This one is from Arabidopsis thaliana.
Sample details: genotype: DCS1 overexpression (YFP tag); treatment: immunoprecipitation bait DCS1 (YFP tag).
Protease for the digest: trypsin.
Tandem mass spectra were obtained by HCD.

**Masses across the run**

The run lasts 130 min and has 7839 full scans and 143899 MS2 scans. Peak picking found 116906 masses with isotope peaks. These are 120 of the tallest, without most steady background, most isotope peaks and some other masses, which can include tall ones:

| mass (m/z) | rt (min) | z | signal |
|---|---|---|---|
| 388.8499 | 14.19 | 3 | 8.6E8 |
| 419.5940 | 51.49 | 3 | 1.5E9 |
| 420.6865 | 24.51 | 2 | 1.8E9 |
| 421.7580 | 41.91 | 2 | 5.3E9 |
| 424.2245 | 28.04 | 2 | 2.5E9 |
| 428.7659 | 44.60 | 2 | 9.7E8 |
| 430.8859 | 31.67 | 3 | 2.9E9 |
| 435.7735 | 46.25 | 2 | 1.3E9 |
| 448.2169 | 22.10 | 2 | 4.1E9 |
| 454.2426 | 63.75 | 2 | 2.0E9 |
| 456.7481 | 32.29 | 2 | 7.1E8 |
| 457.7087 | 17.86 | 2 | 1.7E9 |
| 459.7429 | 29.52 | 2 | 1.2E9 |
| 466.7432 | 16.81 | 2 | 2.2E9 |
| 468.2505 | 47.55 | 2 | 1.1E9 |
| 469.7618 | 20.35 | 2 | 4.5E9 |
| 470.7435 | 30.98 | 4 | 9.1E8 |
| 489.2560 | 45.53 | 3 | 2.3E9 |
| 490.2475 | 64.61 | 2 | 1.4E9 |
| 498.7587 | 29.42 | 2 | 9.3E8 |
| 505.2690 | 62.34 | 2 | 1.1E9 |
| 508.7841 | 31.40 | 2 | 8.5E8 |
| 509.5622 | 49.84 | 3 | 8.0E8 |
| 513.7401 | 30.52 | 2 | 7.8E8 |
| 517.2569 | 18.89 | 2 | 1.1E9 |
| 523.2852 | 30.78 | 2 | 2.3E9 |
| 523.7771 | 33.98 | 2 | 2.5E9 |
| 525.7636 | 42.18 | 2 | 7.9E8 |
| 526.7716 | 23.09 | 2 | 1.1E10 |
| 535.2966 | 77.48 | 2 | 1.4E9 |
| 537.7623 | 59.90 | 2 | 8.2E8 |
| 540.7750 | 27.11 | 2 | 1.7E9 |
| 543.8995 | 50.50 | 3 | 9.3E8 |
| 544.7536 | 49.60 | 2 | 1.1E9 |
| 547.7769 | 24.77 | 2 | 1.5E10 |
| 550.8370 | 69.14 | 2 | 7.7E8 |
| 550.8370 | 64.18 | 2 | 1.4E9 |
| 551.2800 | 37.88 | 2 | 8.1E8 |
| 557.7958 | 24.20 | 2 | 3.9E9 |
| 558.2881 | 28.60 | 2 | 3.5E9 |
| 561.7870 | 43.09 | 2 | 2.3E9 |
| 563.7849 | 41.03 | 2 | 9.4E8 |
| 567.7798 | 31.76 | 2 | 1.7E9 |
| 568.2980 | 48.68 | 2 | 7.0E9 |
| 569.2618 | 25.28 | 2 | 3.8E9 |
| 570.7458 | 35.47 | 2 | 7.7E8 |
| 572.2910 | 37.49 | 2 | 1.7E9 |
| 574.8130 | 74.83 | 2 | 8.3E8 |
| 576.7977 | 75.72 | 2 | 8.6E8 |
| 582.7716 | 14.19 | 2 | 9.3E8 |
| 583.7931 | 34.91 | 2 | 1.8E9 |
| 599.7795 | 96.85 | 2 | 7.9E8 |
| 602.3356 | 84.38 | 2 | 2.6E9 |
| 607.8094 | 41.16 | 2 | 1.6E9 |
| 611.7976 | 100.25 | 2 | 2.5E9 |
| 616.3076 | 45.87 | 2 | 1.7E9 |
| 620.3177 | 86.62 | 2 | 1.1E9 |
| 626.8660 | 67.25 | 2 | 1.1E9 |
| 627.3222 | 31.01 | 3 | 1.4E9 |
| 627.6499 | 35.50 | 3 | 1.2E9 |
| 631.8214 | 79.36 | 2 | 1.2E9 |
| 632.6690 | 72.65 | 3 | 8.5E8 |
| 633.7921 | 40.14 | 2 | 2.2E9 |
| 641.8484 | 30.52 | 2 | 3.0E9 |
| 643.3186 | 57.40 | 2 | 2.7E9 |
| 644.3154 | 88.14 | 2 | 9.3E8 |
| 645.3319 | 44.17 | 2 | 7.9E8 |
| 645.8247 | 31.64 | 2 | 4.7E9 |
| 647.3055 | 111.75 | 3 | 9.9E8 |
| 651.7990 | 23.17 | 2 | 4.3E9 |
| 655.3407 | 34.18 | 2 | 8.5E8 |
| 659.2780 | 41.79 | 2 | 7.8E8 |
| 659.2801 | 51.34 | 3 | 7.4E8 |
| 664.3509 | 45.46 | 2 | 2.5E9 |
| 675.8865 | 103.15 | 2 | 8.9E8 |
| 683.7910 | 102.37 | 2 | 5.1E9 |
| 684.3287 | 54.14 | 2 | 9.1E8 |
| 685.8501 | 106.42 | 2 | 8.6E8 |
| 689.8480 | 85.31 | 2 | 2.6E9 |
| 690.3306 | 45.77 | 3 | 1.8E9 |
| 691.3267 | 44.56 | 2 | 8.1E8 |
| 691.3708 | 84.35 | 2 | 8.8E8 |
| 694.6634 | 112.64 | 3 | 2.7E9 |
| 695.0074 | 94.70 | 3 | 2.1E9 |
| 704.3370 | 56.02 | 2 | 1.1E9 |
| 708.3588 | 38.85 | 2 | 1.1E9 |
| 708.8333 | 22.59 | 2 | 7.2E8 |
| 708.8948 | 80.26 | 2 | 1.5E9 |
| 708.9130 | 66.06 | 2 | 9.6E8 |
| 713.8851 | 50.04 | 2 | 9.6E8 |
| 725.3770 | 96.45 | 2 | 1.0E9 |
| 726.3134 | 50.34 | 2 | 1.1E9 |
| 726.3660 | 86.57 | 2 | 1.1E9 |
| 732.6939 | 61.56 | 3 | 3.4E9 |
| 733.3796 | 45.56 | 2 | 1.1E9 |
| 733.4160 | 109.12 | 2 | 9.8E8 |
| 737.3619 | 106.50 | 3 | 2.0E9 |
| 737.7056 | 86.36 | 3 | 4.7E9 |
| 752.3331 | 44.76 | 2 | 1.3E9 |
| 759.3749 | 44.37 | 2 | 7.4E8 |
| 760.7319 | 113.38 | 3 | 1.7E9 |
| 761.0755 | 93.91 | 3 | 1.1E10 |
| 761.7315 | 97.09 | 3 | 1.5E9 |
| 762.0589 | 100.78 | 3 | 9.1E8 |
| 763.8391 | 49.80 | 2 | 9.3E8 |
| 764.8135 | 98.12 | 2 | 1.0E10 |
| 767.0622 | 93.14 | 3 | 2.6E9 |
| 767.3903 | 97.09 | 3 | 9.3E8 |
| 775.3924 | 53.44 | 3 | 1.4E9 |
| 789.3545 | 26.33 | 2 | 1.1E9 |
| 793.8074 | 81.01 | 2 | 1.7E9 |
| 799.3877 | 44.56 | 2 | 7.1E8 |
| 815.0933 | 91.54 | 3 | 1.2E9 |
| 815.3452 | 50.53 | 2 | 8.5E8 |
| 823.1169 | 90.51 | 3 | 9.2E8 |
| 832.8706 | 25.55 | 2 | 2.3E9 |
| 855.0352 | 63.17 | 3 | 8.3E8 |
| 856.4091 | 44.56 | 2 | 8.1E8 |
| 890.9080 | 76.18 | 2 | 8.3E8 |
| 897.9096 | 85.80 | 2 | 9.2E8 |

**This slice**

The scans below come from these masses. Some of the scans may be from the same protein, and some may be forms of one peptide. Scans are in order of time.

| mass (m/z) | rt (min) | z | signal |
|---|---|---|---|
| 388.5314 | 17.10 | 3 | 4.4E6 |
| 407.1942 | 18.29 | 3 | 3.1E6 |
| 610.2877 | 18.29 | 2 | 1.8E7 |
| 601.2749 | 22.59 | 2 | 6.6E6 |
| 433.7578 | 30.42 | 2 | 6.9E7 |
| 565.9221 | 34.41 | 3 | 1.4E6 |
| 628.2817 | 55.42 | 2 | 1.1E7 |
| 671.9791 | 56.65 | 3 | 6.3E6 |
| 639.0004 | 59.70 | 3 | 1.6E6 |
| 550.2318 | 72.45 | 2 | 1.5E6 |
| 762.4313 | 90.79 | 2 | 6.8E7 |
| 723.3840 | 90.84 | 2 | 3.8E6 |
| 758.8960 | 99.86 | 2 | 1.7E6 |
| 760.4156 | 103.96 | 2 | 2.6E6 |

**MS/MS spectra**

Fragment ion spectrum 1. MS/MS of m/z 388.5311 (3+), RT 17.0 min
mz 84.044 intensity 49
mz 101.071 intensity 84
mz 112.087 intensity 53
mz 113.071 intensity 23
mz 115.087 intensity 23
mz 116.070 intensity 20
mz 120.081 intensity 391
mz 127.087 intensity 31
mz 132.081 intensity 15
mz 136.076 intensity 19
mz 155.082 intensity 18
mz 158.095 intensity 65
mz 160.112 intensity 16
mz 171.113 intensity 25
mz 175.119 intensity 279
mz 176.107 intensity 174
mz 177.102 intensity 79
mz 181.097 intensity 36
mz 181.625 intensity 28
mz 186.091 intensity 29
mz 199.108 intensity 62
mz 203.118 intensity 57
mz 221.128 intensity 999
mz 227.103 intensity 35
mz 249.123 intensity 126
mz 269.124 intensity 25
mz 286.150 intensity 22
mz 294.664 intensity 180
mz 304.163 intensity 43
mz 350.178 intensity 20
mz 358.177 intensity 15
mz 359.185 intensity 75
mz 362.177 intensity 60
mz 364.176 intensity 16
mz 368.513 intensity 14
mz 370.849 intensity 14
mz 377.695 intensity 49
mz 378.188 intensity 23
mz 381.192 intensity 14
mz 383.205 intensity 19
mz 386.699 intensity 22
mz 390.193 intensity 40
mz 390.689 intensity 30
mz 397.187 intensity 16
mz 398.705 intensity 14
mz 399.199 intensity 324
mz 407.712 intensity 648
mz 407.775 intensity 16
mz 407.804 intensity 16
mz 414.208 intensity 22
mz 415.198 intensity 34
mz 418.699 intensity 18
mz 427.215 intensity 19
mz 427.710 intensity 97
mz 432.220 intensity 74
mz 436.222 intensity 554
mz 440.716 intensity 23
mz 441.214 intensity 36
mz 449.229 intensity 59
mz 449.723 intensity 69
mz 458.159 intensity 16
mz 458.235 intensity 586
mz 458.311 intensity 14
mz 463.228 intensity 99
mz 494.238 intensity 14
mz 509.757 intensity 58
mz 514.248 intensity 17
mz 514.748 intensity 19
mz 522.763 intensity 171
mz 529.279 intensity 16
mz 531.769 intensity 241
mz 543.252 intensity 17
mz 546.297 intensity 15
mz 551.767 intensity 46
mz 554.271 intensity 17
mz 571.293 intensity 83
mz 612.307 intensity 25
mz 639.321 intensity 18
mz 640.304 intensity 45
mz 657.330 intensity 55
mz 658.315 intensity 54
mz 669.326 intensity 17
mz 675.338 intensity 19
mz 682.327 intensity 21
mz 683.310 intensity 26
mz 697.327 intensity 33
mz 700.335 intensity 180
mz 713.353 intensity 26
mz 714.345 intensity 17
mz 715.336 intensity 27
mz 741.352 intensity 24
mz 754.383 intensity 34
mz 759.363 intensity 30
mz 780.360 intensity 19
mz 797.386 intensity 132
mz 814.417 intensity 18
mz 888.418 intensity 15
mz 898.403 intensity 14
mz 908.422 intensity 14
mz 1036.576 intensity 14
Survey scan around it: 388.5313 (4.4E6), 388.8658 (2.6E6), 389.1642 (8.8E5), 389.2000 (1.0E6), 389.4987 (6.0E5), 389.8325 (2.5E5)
Candidates, best first: {"TFTPERQER": "high"}
Annotated peaks:
mz,ion
84.044,immonium E-H2O
101.071,immonium Q
112.087,immonium R-NH3
120.081,immonium F
171.113,int TP-CO
175.119,y1
181.097,int TP-H2O
199.108,int TP
221.128,a2
227.103,int PE
249.123,b2
286.150,y2-H2O
294.664,y4^2+
304.163,y2
358.177,b6-NH3^2+
359.185,y5^2+
383.205,int PER
398.705,y6-H2O^2+
399.199,y6-NH3^2+
407.712,y6^2+
414.208,y3-H2O
415.198,y3-NH3
432.220,y3
449.229,y7-H2O^2+
449.723,y7-NH3^2+
458.235,y7^2+
522.763,y8-H2O^2+
531.769,y8^2+
543.252,int ERQE
571.293,y4-NH3
640.304,int PERQE
700.335,y5-NH3
715.336,b6-NH3
797.386,y6-NH3
814.417,y6

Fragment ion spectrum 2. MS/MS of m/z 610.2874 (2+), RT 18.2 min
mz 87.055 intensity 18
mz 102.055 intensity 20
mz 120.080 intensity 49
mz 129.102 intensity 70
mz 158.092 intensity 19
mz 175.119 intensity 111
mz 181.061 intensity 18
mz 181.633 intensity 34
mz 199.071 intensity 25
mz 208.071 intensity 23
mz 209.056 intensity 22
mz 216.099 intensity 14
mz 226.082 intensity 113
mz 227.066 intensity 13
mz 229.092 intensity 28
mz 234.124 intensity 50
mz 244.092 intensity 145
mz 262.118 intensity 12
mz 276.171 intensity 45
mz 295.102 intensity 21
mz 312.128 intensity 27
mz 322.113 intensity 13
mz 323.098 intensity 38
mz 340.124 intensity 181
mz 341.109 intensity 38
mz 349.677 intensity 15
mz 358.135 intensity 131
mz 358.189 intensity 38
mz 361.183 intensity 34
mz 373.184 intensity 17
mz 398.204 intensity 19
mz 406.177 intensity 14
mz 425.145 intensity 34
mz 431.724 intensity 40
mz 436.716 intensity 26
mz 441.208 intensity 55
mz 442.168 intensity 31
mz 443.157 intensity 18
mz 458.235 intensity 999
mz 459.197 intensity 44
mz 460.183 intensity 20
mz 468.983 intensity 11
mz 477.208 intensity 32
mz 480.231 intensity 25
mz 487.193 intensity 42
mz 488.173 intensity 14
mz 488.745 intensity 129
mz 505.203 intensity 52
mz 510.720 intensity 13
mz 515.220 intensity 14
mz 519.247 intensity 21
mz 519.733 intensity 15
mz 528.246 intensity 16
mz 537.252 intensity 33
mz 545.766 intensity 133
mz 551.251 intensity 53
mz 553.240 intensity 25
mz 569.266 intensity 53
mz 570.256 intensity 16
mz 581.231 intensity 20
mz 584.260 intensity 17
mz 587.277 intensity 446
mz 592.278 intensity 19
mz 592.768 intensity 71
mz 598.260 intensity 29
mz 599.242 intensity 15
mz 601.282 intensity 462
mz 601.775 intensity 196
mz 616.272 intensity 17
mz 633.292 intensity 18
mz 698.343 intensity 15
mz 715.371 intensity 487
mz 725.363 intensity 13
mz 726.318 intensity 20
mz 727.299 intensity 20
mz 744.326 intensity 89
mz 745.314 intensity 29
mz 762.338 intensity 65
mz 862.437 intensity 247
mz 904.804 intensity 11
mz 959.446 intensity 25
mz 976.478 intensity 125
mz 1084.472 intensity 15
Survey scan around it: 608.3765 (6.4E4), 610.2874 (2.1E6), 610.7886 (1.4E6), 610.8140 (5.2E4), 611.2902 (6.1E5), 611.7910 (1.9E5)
Candidates, best first: {"ENNFKEPGER": "high"}
Annotated peaks:
mz,ion
87.055,immonium N
102.055,a1
120.080,immonium F
158.092,y1-NH3
175.119,y1
216.099,a2
226.082,b2-H2O
227.066,b2-NH3
229.092,int NN
234.124,int NF-CO
244.092,b2
262.118,int NF
276.171,int FK
340.124,b3-H2O
341.109,b3-NH3
349.677,y6-NH3^2+
358.135,b3
358.189,y6^2+
361.183,y3
431.724,y7^2+
441.208,y4-NH3
458.235,y4
477.208,a4
480.231,y8-NH3^2+
487.193,b4-H2O
488.173,b4-NH3
488.745,y8^2+
505.203,b4
537.252,y9-NH3^2+
545.766,y9^2+
569.266,y5-H2O
570.256,y5-NH3
587.277,y5
601.282,prec-H2O^2+
601.775,prec-NH3^2+
616.272,b5-NH3
633.292,b5
698.343,y6-NH3
715.371,y6
744.326,b6-H2O
745.314,b6-NH3
762.338,b6
862.437,y7
976.478,y8

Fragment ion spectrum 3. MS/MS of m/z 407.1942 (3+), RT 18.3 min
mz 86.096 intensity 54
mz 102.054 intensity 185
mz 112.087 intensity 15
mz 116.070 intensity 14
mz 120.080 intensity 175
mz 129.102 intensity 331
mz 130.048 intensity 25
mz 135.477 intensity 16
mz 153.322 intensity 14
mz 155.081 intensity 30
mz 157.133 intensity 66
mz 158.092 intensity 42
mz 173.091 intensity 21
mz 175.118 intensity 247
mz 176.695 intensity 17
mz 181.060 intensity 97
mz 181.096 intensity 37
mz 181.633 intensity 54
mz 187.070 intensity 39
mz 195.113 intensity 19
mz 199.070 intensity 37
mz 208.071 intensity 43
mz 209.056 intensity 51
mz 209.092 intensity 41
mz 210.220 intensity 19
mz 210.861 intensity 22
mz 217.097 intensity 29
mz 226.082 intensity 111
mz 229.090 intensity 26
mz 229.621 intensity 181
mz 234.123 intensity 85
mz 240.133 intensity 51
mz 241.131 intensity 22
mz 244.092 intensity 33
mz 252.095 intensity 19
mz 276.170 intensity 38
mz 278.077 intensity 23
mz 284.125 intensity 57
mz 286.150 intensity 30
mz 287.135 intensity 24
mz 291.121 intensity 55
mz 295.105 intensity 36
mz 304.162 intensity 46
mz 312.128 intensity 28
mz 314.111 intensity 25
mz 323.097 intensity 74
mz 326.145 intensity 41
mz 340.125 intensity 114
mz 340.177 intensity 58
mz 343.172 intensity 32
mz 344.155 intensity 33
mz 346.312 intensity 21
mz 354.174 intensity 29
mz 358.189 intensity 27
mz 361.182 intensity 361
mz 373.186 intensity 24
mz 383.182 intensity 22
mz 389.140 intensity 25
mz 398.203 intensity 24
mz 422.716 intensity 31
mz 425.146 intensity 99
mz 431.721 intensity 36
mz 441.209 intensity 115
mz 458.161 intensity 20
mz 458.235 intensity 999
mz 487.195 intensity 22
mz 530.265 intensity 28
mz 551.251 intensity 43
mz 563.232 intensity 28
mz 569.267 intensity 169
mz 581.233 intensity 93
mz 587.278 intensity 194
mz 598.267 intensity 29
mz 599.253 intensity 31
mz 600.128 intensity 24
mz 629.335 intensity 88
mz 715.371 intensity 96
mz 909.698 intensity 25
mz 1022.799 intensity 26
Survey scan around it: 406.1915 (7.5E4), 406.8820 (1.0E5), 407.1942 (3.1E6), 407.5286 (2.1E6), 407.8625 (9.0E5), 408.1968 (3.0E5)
Same neutral mass as scan 2, in a different charge state and at about the same time. Recurring here: that scan's b2, y1, y3, y4, y5, y6, y6^2+ and y7^2+.
Candidates, best first: {"ENNFKEPGER": "high"}
Annotated peaks:
mz,ion
102.054,a1
112.087,immonium R-NH3
120.080,immonium F
155.081,int PG
158.092,y1-NH3
175.118,y1
181.096,y3^2+
187.070,int GE
226.082,b2-H2O
229.090,int NN
229.621,y4^2+
244.092,b2
276.170,int FK
284.125,int EPG
286.150,y2-H2O
287.135,y2-NH3
304.162,y2
340.125,b3-H2O
343.172,y3-H2O
344.155,y3-NH3
358.189,y6^2+
361.182,y3
422.716,y7-H2O^2+
431.721,y7^2+
441.209,y4-NH3
458.235,y4
487.195,b4-H2O
569.267,y5-H2O
587.278,y5
715.371,y6

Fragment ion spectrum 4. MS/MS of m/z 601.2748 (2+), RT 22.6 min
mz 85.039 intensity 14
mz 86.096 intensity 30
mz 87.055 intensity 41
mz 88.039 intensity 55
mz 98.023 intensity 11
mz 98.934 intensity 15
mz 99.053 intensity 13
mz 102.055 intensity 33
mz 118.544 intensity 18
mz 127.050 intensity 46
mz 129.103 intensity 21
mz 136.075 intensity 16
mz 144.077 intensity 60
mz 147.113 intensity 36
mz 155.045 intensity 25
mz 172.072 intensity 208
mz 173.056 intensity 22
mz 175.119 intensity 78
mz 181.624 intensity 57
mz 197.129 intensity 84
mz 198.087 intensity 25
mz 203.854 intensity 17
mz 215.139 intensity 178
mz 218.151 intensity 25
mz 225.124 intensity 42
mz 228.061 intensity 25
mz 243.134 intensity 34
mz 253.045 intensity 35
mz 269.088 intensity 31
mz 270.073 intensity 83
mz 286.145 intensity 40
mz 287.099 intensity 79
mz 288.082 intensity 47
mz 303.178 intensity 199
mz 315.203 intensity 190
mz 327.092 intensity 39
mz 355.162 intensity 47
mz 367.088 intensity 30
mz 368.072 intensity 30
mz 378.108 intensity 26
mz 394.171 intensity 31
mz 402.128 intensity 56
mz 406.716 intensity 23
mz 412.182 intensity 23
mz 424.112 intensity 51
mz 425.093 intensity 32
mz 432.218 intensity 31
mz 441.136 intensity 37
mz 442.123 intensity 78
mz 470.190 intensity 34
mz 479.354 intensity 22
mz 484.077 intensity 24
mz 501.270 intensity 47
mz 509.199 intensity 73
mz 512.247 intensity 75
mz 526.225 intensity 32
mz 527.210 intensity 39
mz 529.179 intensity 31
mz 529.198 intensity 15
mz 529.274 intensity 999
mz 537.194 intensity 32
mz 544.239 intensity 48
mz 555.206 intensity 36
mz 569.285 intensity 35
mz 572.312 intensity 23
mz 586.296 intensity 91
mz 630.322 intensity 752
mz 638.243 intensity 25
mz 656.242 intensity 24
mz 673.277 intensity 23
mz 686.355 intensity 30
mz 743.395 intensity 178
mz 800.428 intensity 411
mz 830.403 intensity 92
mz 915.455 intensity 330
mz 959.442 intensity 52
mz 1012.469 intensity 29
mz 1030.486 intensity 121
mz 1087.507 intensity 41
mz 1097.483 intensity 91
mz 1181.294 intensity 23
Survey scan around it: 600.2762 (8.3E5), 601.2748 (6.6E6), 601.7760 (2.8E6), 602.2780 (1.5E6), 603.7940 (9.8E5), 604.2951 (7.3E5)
Candidates, best first: {"NGDDGLTPEQR": "high"}
Annotated peaks:
mz,ion
86.096,immonium L/I
87.055,a1
88.039,immonium D
102.055,immonium E
144.077,a2
155.045,b2-NH3
172.072,b2
173.056,int GD
175.119,y1
197.129,int LT-H2O
215.139,int LT
269.088,b3-H2O
270.073,b3-NH3
287.099,b3
288.082,int GDD
303.178,y2
355.162,int PEQ
402.128,b4
432.218,y3
441.136,b5-H2O
442.123,b5-NH3
512.247,y4-NH3
529.274,y4
555.206,b6-NH3
630.322,y5
656.242,b7-NH3
673.277,b7
743.395,y6
800.428,y7
915.455,y8
1012.469,y9-H2O
1030.486,y9
1087.507,y10

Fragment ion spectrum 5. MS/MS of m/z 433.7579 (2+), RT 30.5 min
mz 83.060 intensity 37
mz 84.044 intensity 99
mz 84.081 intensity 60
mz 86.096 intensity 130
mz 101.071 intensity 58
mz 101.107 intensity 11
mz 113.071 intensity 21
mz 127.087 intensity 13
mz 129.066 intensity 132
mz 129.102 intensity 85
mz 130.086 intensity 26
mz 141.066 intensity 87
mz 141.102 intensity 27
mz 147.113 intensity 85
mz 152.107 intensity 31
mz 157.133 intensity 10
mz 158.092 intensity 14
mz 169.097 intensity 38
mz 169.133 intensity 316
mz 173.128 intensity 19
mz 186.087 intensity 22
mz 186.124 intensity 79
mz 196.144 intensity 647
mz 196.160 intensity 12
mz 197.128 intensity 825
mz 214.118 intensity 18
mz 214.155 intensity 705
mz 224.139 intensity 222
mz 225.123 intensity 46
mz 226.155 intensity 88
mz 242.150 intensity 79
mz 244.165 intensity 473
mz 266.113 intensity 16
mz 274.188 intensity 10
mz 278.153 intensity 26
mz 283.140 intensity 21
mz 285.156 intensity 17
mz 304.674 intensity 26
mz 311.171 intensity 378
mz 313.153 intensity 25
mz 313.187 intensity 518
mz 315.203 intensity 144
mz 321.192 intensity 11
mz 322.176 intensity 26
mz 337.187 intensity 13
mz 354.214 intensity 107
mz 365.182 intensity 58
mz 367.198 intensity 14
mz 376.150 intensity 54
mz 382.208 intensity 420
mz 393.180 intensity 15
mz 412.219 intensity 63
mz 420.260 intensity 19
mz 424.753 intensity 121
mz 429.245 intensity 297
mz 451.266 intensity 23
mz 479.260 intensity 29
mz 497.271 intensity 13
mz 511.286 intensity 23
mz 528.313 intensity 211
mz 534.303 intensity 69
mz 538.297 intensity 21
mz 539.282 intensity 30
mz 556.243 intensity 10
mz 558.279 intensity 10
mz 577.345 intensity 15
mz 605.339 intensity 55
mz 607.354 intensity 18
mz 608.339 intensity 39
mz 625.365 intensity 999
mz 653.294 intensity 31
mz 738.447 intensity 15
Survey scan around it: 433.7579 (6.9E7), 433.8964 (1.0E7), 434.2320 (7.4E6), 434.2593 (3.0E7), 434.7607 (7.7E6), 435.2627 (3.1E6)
Candidates, best first: {"QLPVNAPK": "high"}
Annotated peaks:
mz,ion
84.044,immonium Q-NH3
84.081,immonium K-NH3
86.096,immonium L/I
101.071,a1
101.107,immonium K
129.102,y1-H2O
130.086,y1-NH3
141.102,int AP-CO
147.113,y1
158.092,int NA-CO
169.097,int AP
169.133,int PV-CO
186.087,int NA
186.124,int VN-CO
197.128,int PV
214.118,int VN
214.155,a2
224.139,b2-H2O
225.123,b2-NH3
226.155,y2-H2O
242.150,b2
244.165,y2
283.140,int NAP
285.156,int VNA
304.674,y6-NH3^2+
311.171,int PVN
313.187,y6^2+
315.203,y3
321.192,b3-H2O
322.176,b3-NH3
382.208,int PVNA
412.219,y4-NH3
420.260,b4-H2O
424.753,prec-H2O^2+
429.245,y4
479.260,int PVNAP
511.286,y5-NH3
528.313,y5
534.303,b5-H2O
605.339,b6-H2O
608.339,y6-NH3
625.365,y6
738.447,y7

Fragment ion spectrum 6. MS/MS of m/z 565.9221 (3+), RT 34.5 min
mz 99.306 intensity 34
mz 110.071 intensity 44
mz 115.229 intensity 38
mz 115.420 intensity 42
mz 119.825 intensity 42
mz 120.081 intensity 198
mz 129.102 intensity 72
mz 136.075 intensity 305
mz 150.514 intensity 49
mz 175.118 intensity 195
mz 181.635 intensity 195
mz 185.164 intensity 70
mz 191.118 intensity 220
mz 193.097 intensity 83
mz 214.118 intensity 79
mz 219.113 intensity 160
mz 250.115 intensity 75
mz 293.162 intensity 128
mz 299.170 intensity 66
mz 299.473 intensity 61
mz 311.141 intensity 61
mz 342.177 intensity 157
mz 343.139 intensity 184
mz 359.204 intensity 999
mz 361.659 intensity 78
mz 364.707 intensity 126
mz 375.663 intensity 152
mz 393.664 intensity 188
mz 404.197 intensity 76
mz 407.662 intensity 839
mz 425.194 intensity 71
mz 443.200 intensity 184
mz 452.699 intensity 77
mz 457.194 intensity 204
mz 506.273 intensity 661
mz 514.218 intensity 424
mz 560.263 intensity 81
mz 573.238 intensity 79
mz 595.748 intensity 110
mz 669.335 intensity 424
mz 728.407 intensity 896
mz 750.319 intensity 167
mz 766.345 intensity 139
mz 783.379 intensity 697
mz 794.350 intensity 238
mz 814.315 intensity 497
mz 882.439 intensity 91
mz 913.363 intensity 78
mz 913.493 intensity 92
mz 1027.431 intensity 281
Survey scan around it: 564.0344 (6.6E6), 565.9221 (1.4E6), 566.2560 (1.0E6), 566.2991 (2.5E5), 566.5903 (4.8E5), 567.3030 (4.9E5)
Candidates, best first: {"M(ox)HRDEEVNYFPSR": "fairly high", "MH(ox)RDEEVNYFPSR": "very low"}
Annotated peaks (top candidate):
mz,ion
110.071,immonium H
120.081,immonium F
136.075,immonium Y
175.118,y1
214.118,int VN
311.141,int YF
342.177,y3-NH3
343.139,b5^2+
359.204,y3
407.662,b6^2+
457.194,b7^2+
506.273,y4
514.218,b8^2+
595.748,b9^2+
669.335,y5
750.319,b6-CH4SO
766.345,y6-NH3
783.379,y6
814.315,b6
882.439,y7
1027.431,b8

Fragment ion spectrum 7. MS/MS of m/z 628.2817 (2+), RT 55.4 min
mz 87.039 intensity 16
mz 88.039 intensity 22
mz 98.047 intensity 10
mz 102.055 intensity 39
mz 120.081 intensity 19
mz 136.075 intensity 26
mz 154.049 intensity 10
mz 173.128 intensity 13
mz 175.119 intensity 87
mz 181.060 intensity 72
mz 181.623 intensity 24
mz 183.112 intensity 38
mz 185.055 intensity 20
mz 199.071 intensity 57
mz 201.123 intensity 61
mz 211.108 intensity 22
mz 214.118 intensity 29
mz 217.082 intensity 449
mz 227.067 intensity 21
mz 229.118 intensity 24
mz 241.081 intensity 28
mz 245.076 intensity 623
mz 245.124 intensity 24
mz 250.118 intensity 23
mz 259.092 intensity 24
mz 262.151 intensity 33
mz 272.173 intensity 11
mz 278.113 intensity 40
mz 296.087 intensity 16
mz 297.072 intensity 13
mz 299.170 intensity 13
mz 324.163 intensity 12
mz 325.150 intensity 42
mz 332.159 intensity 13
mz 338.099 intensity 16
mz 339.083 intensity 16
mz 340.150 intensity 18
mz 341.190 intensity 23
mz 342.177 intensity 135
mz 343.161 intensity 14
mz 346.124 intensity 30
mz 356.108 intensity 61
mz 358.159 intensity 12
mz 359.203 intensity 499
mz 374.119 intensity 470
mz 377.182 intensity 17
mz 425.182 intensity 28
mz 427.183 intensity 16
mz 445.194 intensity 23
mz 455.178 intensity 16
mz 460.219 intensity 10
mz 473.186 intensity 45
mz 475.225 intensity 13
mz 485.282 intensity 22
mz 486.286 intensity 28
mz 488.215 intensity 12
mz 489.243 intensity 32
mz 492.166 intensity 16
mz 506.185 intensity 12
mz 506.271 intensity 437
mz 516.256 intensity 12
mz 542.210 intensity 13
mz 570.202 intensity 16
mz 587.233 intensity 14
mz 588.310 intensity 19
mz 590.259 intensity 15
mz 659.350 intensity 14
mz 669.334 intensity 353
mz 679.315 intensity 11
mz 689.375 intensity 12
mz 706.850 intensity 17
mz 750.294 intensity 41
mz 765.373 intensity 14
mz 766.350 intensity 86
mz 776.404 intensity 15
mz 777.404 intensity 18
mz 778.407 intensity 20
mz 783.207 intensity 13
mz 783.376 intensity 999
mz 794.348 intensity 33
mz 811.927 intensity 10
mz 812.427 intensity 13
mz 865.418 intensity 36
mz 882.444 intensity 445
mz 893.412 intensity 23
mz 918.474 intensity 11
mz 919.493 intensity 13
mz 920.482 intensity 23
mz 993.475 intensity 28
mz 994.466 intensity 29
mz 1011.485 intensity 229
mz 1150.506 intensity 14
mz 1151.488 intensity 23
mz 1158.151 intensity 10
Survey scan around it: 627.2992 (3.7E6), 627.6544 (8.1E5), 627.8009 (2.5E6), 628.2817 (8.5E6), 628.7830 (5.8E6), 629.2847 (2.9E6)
Compared with scan 6, this peptide measures about 440.20 Da lighter. Shared peaks include that scan's y1, y3, y4, y5, y6 and y7. Shifted by that mass: that scan's b6 to 374.119 (b3 here), b8 to 587.233 (b5 here).
Candidates, best first: {"DEEVNYFPSR": "high"}
Annotated peaks:
mz,ion
88.039,a1
102.055,immonium E
120.081,immonium F
136.075,immonium Y
175.119,y1
201.123,int EV-CO
211.108,int EV-H2O
214.118,int VN
217.082,a2
227.067,b2-H2O
229.118,int EV
241.081,int EE-H2O
245.076,b2
245.124,y2-NH3
250.118,int NY-CO
259.092,int EE
262.151,y2
278.113,int NY
325.150,int EVN-H2O
332.159,int FPS
340.150,int EEV-H2O
341.190,y3-H2O
342.177,y3-NH3
343.161,int EVN
346.124,a3
356.108,b3-H2O
358.159,int EEV
359.203,y3
374.119,b3
377.182,int VNY
425.182,int NYF
445.194,a4
455.178,b4-H2O
473.186,b4
489.243,y4-NH3
506.271,y4
570.202,b5-NH3
587.233,b5
669.334,y5
750.294,b6
765.373,y6-H2O
766.350,y6-NH3
783.376,y6
865.418,y7-NH3
882.444,y7
993.475,y8-H2O
994.466,y8-NH3
1011.485,y8

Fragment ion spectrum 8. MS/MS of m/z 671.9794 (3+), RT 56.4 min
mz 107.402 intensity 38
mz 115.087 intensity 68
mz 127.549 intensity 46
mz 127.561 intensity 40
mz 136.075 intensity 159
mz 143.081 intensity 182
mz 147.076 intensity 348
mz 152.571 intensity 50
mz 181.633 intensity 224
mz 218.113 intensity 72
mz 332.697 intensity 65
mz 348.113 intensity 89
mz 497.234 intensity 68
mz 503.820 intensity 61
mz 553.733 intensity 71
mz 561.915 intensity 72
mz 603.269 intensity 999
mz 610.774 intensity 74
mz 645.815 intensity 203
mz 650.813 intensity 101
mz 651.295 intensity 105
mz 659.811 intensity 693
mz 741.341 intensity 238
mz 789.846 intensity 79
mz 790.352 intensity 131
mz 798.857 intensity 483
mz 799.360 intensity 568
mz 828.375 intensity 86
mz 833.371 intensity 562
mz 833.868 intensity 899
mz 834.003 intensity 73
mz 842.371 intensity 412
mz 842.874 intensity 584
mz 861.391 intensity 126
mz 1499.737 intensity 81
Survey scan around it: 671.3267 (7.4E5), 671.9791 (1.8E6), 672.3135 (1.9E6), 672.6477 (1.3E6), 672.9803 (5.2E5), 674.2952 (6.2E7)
Candidates, best first: {"VGGTNHSHATQDLYDSIAAG": "fairly high"}
Annotated peaks:
mz,ion
115.087,int AA-CO
136.075,immonium Y
143.081,int AA
147.076,y2
218.113,y3
603.269,b12^2+
650.813,b13-H2O^2+
651.295,b13-NH3^2+
659.811,b13^2+
741.341,b14^2+
789.846,b15-H2O^2+
790.352,b8
798.857,b15^2+
799.360,b15^2+ M+1
833.371,b16-H2O^2+
833.868,b16-NH3^2+
842.371,b16^2+
842.874,b16^2+ M+1
861.391,b9

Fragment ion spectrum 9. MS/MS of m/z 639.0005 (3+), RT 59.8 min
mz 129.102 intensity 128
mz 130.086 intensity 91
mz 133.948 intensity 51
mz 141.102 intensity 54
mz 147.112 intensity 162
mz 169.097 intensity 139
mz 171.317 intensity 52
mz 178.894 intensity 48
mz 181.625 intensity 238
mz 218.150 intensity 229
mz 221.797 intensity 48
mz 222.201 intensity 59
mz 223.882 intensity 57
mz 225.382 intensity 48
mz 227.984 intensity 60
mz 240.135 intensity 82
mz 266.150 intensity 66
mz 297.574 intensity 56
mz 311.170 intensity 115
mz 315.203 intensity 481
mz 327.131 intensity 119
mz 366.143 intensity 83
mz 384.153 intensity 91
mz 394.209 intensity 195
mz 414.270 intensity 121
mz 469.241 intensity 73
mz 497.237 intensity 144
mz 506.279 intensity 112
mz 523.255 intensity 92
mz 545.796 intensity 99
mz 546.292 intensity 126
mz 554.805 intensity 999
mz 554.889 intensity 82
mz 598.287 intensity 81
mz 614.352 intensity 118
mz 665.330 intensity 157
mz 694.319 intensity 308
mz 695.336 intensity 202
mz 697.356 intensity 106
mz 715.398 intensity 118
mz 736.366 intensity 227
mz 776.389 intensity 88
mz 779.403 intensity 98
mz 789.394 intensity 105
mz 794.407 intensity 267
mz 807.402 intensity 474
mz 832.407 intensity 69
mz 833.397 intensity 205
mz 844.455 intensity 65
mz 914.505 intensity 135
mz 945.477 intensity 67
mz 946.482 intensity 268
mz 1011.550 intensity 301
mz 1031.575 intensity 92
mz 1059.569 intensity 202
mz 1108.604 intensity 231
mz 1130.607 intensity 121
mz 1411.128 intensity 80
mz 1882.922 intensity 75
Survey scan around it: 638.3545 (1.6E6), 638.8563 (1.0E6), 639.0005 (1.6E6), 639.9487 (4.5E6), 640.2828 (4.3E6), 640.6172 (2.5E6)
Candidates, best first: {"GPGGDIPAAAPPAQTAEVPAK": "high"}
Annotated peaks:
mz,ion
129.102,y1-H2O
130.086,y1-NH3
141.102,int PA-CO
147.112,y1
169.097,int PA
218.150,y2
240.135,int PAA
266.150,int APP
311.170,int PAAA
315.203,y3
327.131,int PGGD
366.143,b5-H2O
384.153,b5
394.209,int PPAQ
414.270,y4
469.241,a6
497.237,b6
506.279,y10^2+
545.796,y11-H2O^2+
546.292,y11-NH3^2+
554.805,y11^2+
598.287,int PAQTAE
614.352,y6
665.330,b8
715.398,y7
736.366,b9
779.403,a10
789.394,b10-H2O
807.402,b10
914.505,y9
1011.550,y10
1108.604,y11

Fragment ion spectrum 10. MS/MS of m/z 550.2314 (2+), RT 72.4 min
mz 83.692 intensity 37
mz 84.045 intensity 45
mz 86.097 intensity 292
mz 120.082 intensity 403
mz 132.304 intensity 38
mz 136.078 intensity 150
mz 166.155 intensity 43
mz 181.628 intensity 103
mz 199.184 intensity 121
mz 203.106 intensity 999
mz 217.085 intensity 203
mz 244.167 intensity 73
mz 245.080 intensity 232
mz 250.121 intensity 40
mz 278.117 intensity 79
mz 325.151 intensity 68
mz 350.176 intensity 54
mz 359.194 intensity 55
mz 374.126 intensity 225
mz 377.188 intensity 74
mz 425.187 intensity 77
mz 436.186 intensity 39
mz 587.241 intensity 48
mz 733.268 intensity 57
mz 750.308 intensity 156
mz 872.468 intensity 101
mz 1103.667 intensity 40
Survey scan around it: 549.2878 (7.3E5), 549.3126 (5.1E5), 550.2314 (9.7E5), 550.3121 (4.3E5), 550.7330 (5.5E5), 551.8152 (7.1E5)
Relative to scan 7, the neutral mass is about 156.10 Da lighter. The peaks in common include that scan's b2, b3, b5 and b6. Shifted by that mass: that scan's y3 to 203.106 (y2 here), y4 to 350.176 (y3 here).
Candidates, best first: {"DEEVNYFPS": "high"}
Annotated peaks:
mz,ion
84.045,immonium E-H2O
120.082,immonium F
136.078,immonium Y
203.106,y2
217.085,a2
245.080,b2
250.121,int NY-CO
278.117,int NY
350.176,y3
374.126,b3
377.188,int VNY
425.187,int NYF
587.241,b5
750.308,b6

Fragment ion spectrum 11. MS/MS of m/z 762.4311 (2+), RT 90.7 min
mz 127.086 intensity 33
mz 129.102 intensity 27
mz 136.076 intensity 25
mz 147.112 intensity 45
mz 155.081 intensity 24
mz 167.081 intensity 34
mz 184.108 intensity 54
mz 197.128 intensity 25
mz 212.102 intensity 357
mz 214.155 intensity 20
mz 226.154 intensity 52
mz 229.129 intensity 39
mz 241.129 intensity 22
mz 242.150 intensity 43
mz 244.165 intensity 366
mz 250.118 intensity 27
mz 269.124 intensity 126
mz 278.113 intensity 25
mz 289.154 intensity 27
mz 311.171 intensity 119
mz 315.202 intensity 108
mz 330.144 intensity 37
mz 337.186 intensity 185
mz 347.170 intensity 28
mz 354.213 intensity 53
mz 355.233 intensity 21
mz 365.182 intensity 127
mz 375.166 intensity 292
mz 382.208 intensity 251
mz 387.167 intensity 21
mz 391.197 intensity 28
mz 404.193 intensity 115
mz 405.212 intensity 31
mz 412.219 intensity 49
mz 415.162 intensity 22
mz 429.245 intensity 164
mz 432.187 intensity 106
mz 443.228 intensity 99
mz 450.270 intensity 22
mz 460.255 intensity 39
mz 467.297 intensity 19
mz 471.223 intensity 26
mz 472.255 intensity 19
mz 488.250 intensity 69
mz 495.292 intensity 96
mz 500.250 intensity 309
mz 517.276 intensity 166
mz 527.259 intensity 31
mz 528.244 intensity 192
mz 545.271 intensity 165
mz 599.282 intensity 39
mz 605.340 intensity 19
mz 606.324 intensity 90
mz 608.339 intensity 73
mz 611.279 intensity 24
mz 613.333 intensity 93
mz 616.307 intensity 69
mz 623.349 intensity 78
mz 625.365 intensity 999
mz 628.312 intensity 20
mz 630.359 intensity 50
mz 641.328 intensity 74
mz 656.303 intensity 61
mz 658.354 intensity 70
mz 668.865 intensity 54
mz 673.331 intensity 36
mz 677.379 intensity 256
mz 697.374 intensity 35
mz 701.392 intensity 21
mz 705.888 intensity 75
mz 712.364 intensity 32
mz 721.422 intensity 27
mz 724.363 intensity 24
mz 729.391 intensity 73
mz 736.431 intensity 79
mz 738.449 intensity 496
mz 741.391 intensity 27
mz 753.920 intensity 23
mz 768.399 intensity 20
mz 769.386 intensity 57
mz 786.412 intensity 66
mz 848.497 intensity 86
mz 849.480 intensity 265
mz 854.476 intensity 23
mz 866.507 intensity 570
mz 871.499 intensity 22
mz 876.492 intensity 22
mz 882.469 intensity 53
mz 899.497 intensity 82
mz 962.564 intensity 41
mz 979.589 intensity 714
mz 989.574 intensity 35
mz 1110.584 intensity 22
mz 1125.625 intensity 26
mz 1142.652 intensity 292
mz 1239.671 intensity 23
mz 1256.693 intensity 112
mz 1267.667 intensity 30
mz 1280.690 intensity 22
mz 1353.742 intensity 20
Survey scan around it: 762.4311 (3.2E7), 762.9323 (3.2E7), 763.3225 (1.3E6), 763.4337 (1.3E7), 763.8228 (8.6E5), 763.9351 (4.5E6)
Relative to scan 5, the neutral mass is about 657.35 Da heavier. The peaks in common include that scan's y1, y2, y3, y4, y6 and y7. Moved by the same mass: that scan's b2 to 899.497 (b8 here).
Candidates, best first: {"LGPNYLQLPVNAPK": "high"}
Annotated peaks:
mz,ion
127.086,int GP-CO
129.102,y1-H2O
136.076,immonium Y
147.112,y1
155.081,int GP
184.108,int PN-CO
197.128,int PV
212.102,int PN
214.155,int LQ-CO
226.154,y2-H2O
242.150,int LQ
244.165,y2
250.118,int NY-CO
269.124,int GPN
278.113,int NY
311.171,int PVN
315.202,y3
354.213,a4
355.233,int LQL
365.182,b4-NH3
375.166,int PNY
382.208,b4
391.197,int NYL
405.212,int YLQ
412.219,y4-NH3
429.245,y4
432.187,int GPNY
488.250,int PNYL
517.276,a5
527.259,b5-H2O
528.244,b5-NH3
545.271,b5
608.339,y6-NH3
616.307,int PNYLQ
625.365,y6
630.359,a6
641.328,b6-NH3
658.354,b6
668.865,y12-NH3^2+
677.379,y12^2+
697.374,y13-NH3^2+
705.888,y13^2+
721.422,y7-NH3
729.391,int PNYLQL
738.449,y7
753.920,prec-NH3^2+
768.399,b7-H2O
769.386,b7-NH3
786.412,b7
849.480,y8-NH3
866.507,y8
871.499,a8
882.469,b8-NH3
899.497,b8
962.564,y9-NH3
979.589,y9
1125.625,y10-NH3
1142.652,y10
1239.671,y11-NH3
1256.693,y11
1280.690,b12
1353.742,y12

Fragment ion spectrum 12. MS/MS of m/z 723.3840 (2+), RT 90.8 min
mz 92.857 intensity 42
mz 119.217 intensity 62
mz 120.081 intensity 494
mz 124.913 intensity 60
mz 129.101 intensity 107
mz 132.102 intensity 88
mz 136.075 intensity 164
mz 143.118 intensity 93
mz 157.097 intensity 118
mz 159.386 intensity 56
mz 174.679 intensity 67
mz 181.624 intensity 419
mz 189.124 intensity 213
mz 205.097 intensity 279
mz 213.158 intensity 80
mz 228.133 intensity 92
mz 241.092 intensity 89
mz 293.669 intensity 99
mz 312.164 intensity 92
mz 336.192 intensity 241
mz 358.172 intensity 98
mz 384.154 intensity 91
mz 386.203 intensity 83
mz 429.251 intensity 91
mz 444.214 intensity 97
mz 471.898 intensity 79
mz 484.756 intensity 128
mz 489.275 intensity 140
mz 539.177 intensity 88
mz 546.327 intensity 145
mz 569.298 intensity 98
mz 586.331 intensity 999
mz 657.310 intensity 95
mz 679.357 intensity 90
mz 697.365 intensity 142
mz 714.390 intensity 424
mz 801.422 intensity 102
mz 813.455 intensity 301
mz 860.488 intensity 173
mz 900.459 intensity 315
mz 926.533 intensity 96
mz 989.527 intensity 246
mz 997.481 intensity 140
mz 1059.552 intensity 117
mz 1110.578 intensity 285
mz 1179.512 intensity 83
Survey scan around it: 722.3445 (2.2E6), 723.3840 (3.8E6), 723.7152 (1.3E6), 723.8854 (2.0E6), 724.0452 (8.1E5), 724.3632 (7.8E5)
Candidates, best first: {"VGGSGVEAKDPIFGL": "high"}
Annotated peaks:
mz,ion
120.081,immonium F
129.101,a2
132.102,y1
157.097,b2
189.124,y2
205.097,int FG
336.192,y3
358.172,b5
546.327,y5
860.488,y8
989.527,y9
1110.578,b12

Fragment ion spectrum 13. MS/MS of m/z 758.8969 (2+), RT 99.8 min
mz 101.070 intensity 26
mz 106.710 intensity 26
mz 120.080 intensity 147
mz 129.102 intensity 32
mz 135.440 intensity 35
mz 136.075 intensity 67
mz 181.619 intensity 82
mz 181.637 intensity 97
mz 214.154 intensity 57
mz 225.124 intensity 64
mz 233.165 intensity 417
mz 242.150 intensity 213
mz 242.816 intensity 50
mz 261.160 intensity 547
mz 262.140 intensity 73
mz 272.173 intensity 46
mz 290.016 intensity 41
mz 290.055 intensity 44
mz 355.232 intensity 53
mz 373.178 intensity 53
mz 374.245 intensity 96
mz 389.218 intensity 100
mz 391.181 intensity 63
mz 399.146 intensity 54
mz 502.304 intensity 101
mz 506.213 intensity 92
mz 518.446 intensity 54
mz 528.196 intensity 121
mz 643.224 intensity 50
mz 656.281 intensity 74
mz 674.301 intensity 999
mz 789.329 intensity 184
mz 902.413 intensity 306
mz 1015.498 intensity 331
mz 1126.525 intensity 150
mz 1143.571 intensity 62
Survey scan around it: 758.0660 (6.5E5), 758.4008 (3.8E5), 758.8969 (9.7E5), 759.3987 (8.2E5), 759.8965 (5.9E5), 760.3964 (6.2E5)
Candidates, best first: {"LFIQIIDPADEDK": "high"}
Annotated peaks:
mz,ion
101.070,immonium Q
120.080,immonium F
129.102,y1-H2O
214.154,int IQ-CO
233.165,a2
242.150,int IQ
261.160,b2
262.140,y2
355.232,int IQI
374.245,b3
389.218,int FIQ
391.181,y3
502.304,b4
506.213,y4
528.196,int PADED
674.301,y6
789.329,y7
902.413,y8
1015.498,y9
1126.525,y10-NH3

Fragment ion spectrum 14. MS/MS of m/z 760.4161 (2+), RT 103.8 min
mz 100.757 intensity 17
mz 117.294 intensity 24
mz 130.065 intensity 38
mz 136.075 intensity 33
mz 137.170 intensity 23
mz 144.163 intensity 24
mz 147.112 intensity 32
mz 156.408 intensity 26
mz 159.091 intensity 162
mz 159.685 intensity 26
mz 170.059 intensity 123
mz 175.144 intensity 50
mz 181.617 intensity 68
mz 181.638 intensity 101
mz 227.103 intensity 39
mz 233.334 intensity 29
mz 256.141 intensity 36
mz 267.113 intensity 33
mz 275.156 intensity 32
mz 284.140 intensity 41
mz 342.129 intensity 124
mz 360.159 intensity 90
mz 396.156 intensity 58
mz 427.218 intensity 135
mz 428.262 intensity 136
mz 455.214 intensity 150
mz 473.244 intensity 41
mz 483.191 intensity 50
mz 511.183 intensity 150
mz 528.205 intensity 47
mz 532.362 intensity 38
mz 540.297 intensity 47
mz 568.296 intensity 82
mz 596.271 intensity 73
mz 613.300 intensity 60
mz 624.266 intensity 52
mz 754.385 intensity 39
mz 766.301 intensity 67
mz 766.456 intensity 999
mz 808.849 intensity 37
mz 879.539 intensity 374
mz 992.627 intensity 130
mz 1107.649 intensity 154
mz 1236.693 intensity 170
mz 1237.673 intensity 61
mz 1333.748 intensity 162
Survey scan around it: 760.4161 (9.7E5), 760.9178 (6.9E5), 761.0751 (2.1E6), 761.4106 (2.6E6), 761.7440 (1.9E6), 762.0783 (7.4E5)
Candidates, best first: {"WPEDILPLQPVGR": "high"}
Annotated peaks:
mz,ion
159.091,immonium W
227.103,int PE
256.141,a2
284.140,b2
342.129,int PED
428.262,y4
455.214,int PEDI
528.205,b4
568.296,int PEDIL
754.385,b6
766.456,y7
879.539,y8
992.627,y9
1107.649,y10
1236.693,y11
1333.748,y12

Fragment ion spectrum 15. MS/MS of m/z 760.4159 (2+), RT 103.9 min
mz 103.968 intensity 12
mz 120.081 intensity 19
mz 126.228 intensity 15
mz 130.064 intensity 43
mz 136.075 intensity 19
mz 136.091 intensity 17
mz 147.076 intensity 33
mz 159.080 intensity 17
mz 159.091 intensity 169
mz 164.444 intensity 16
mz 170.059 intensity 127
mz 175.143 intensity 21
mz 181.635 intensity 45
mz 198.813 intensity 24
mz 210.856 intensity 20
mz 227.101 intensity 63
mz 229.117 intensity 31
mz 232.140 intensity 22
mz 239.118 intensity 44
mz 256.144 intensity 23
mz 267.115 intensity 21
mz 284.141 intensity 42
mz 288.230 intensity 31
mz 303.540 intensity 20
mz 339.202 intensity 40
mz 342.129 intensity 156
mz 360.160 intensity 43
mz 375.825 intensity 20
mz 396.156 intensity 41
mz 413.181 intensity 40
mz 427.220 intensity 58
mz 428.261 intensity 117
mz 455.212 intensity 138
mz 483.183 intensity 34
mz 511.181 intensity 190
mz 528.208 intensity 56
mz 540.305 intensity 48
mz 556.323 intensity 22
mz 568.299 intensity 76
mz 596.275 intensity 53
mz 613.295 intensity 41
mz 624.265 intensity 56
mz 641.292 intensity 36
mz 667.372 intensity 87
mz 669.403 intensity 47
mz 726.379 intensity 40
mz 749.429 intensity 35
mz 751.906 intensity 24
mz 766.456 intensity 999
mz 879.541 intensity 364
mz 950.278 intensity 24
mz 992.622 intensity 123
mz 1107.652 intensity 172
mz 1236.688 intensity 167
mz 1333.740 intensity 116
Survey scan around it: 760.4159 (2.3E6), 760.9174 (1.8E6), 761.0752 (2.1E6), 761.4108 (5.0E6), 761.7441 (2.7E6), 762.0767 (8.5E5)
Same precursor as scan 14 and at about the same time. The peaks in common include scan 14's b4, y4, y7, y8, y9, y10, y11 and y12.
Candidates, best first: {"WPEDILPLQPVGR": "high"}
Annotated peaks:
mz,ion
159.091,immonium W
227.101,int PE
229.117,int DI
232.140,y2
256.144,a2
284.141,b2
339.202,int PLQ
342.129,int PED
413.181,b3
428.261,y4
455.212,int PEDI
528.208,b4
556.323,y5
568.299,int PEDIL
613.295,a5
641.292,b5
667.372,y12^2+
669.403,y6
749.429,y7-NH3
751.906,prec-NH3^2+
766.456,y7
879.541,y8
992.622,y9
1107.652,y10
1236.688,y11
1333.740,y12

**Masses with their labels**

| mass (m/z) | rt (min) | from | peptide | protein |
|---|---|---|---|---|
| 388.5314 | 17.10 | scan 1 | TFTPERQER | CAT2 |
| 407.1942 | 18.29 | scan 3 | ENNFKEPGER | CAT2 |
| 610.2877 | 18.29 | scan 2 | ENNFKEPGER | CAT2 |
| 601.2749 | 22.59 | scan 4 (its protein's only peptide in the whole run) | NGDDGLTPEQR | Small EDRK-rich factor-like N-terminal domain-containing protein (A0A654FNX9) (rests on one peptide) |
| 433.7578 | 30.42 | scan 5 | QLPVNAPK | CAT2 (or a close relative) |
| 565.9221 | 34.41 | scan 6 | M(ox)HRDEEVNYFPSR (site uncertain) | CAT2 (or a close relative) |
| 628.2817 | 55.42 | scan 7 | DEEVNYFPSR | CAT2 (or a close relative) |
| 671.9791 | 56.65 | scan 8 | VGGTNHSHATQDLYDSIAAG | CAT2 |
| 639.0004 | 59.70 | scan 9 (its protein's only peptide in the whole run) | GPGGDIPAAAPPAQTAEVPAK | RPL19C (rests on one peptide) |
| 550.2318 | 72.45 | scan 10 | DEEVNYFPS | CAT2 (or a close relative) |
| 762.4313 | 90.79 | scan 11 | LGPNYLQLPVNAPK | CAT2 (or a close relative) |
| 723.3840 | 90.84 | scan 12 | VGGSGVEAKDPIFGL | AB hydrolase-1 domain-containing protein (A0A178UU19) |
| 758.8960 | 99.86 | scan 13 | LFIQIIDPADEDK | CAT2 |
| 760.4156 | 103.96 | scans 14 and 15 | WPEDILPLQPVGR | CAT2 (or a close relative) |

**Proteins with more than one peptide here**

- Scans 1, 2, 3, 5, 6, 7, 8, 10, 11, 13, 14 and 15: 10 peptides of Catalase-2 (CAT2, P25819). These scans cover residues 243-262, 269-281, 293-305, 356-369, 384-396, 425-434 and 437-445 of its 492 residues. 6 of the peptides could also come from a close relative.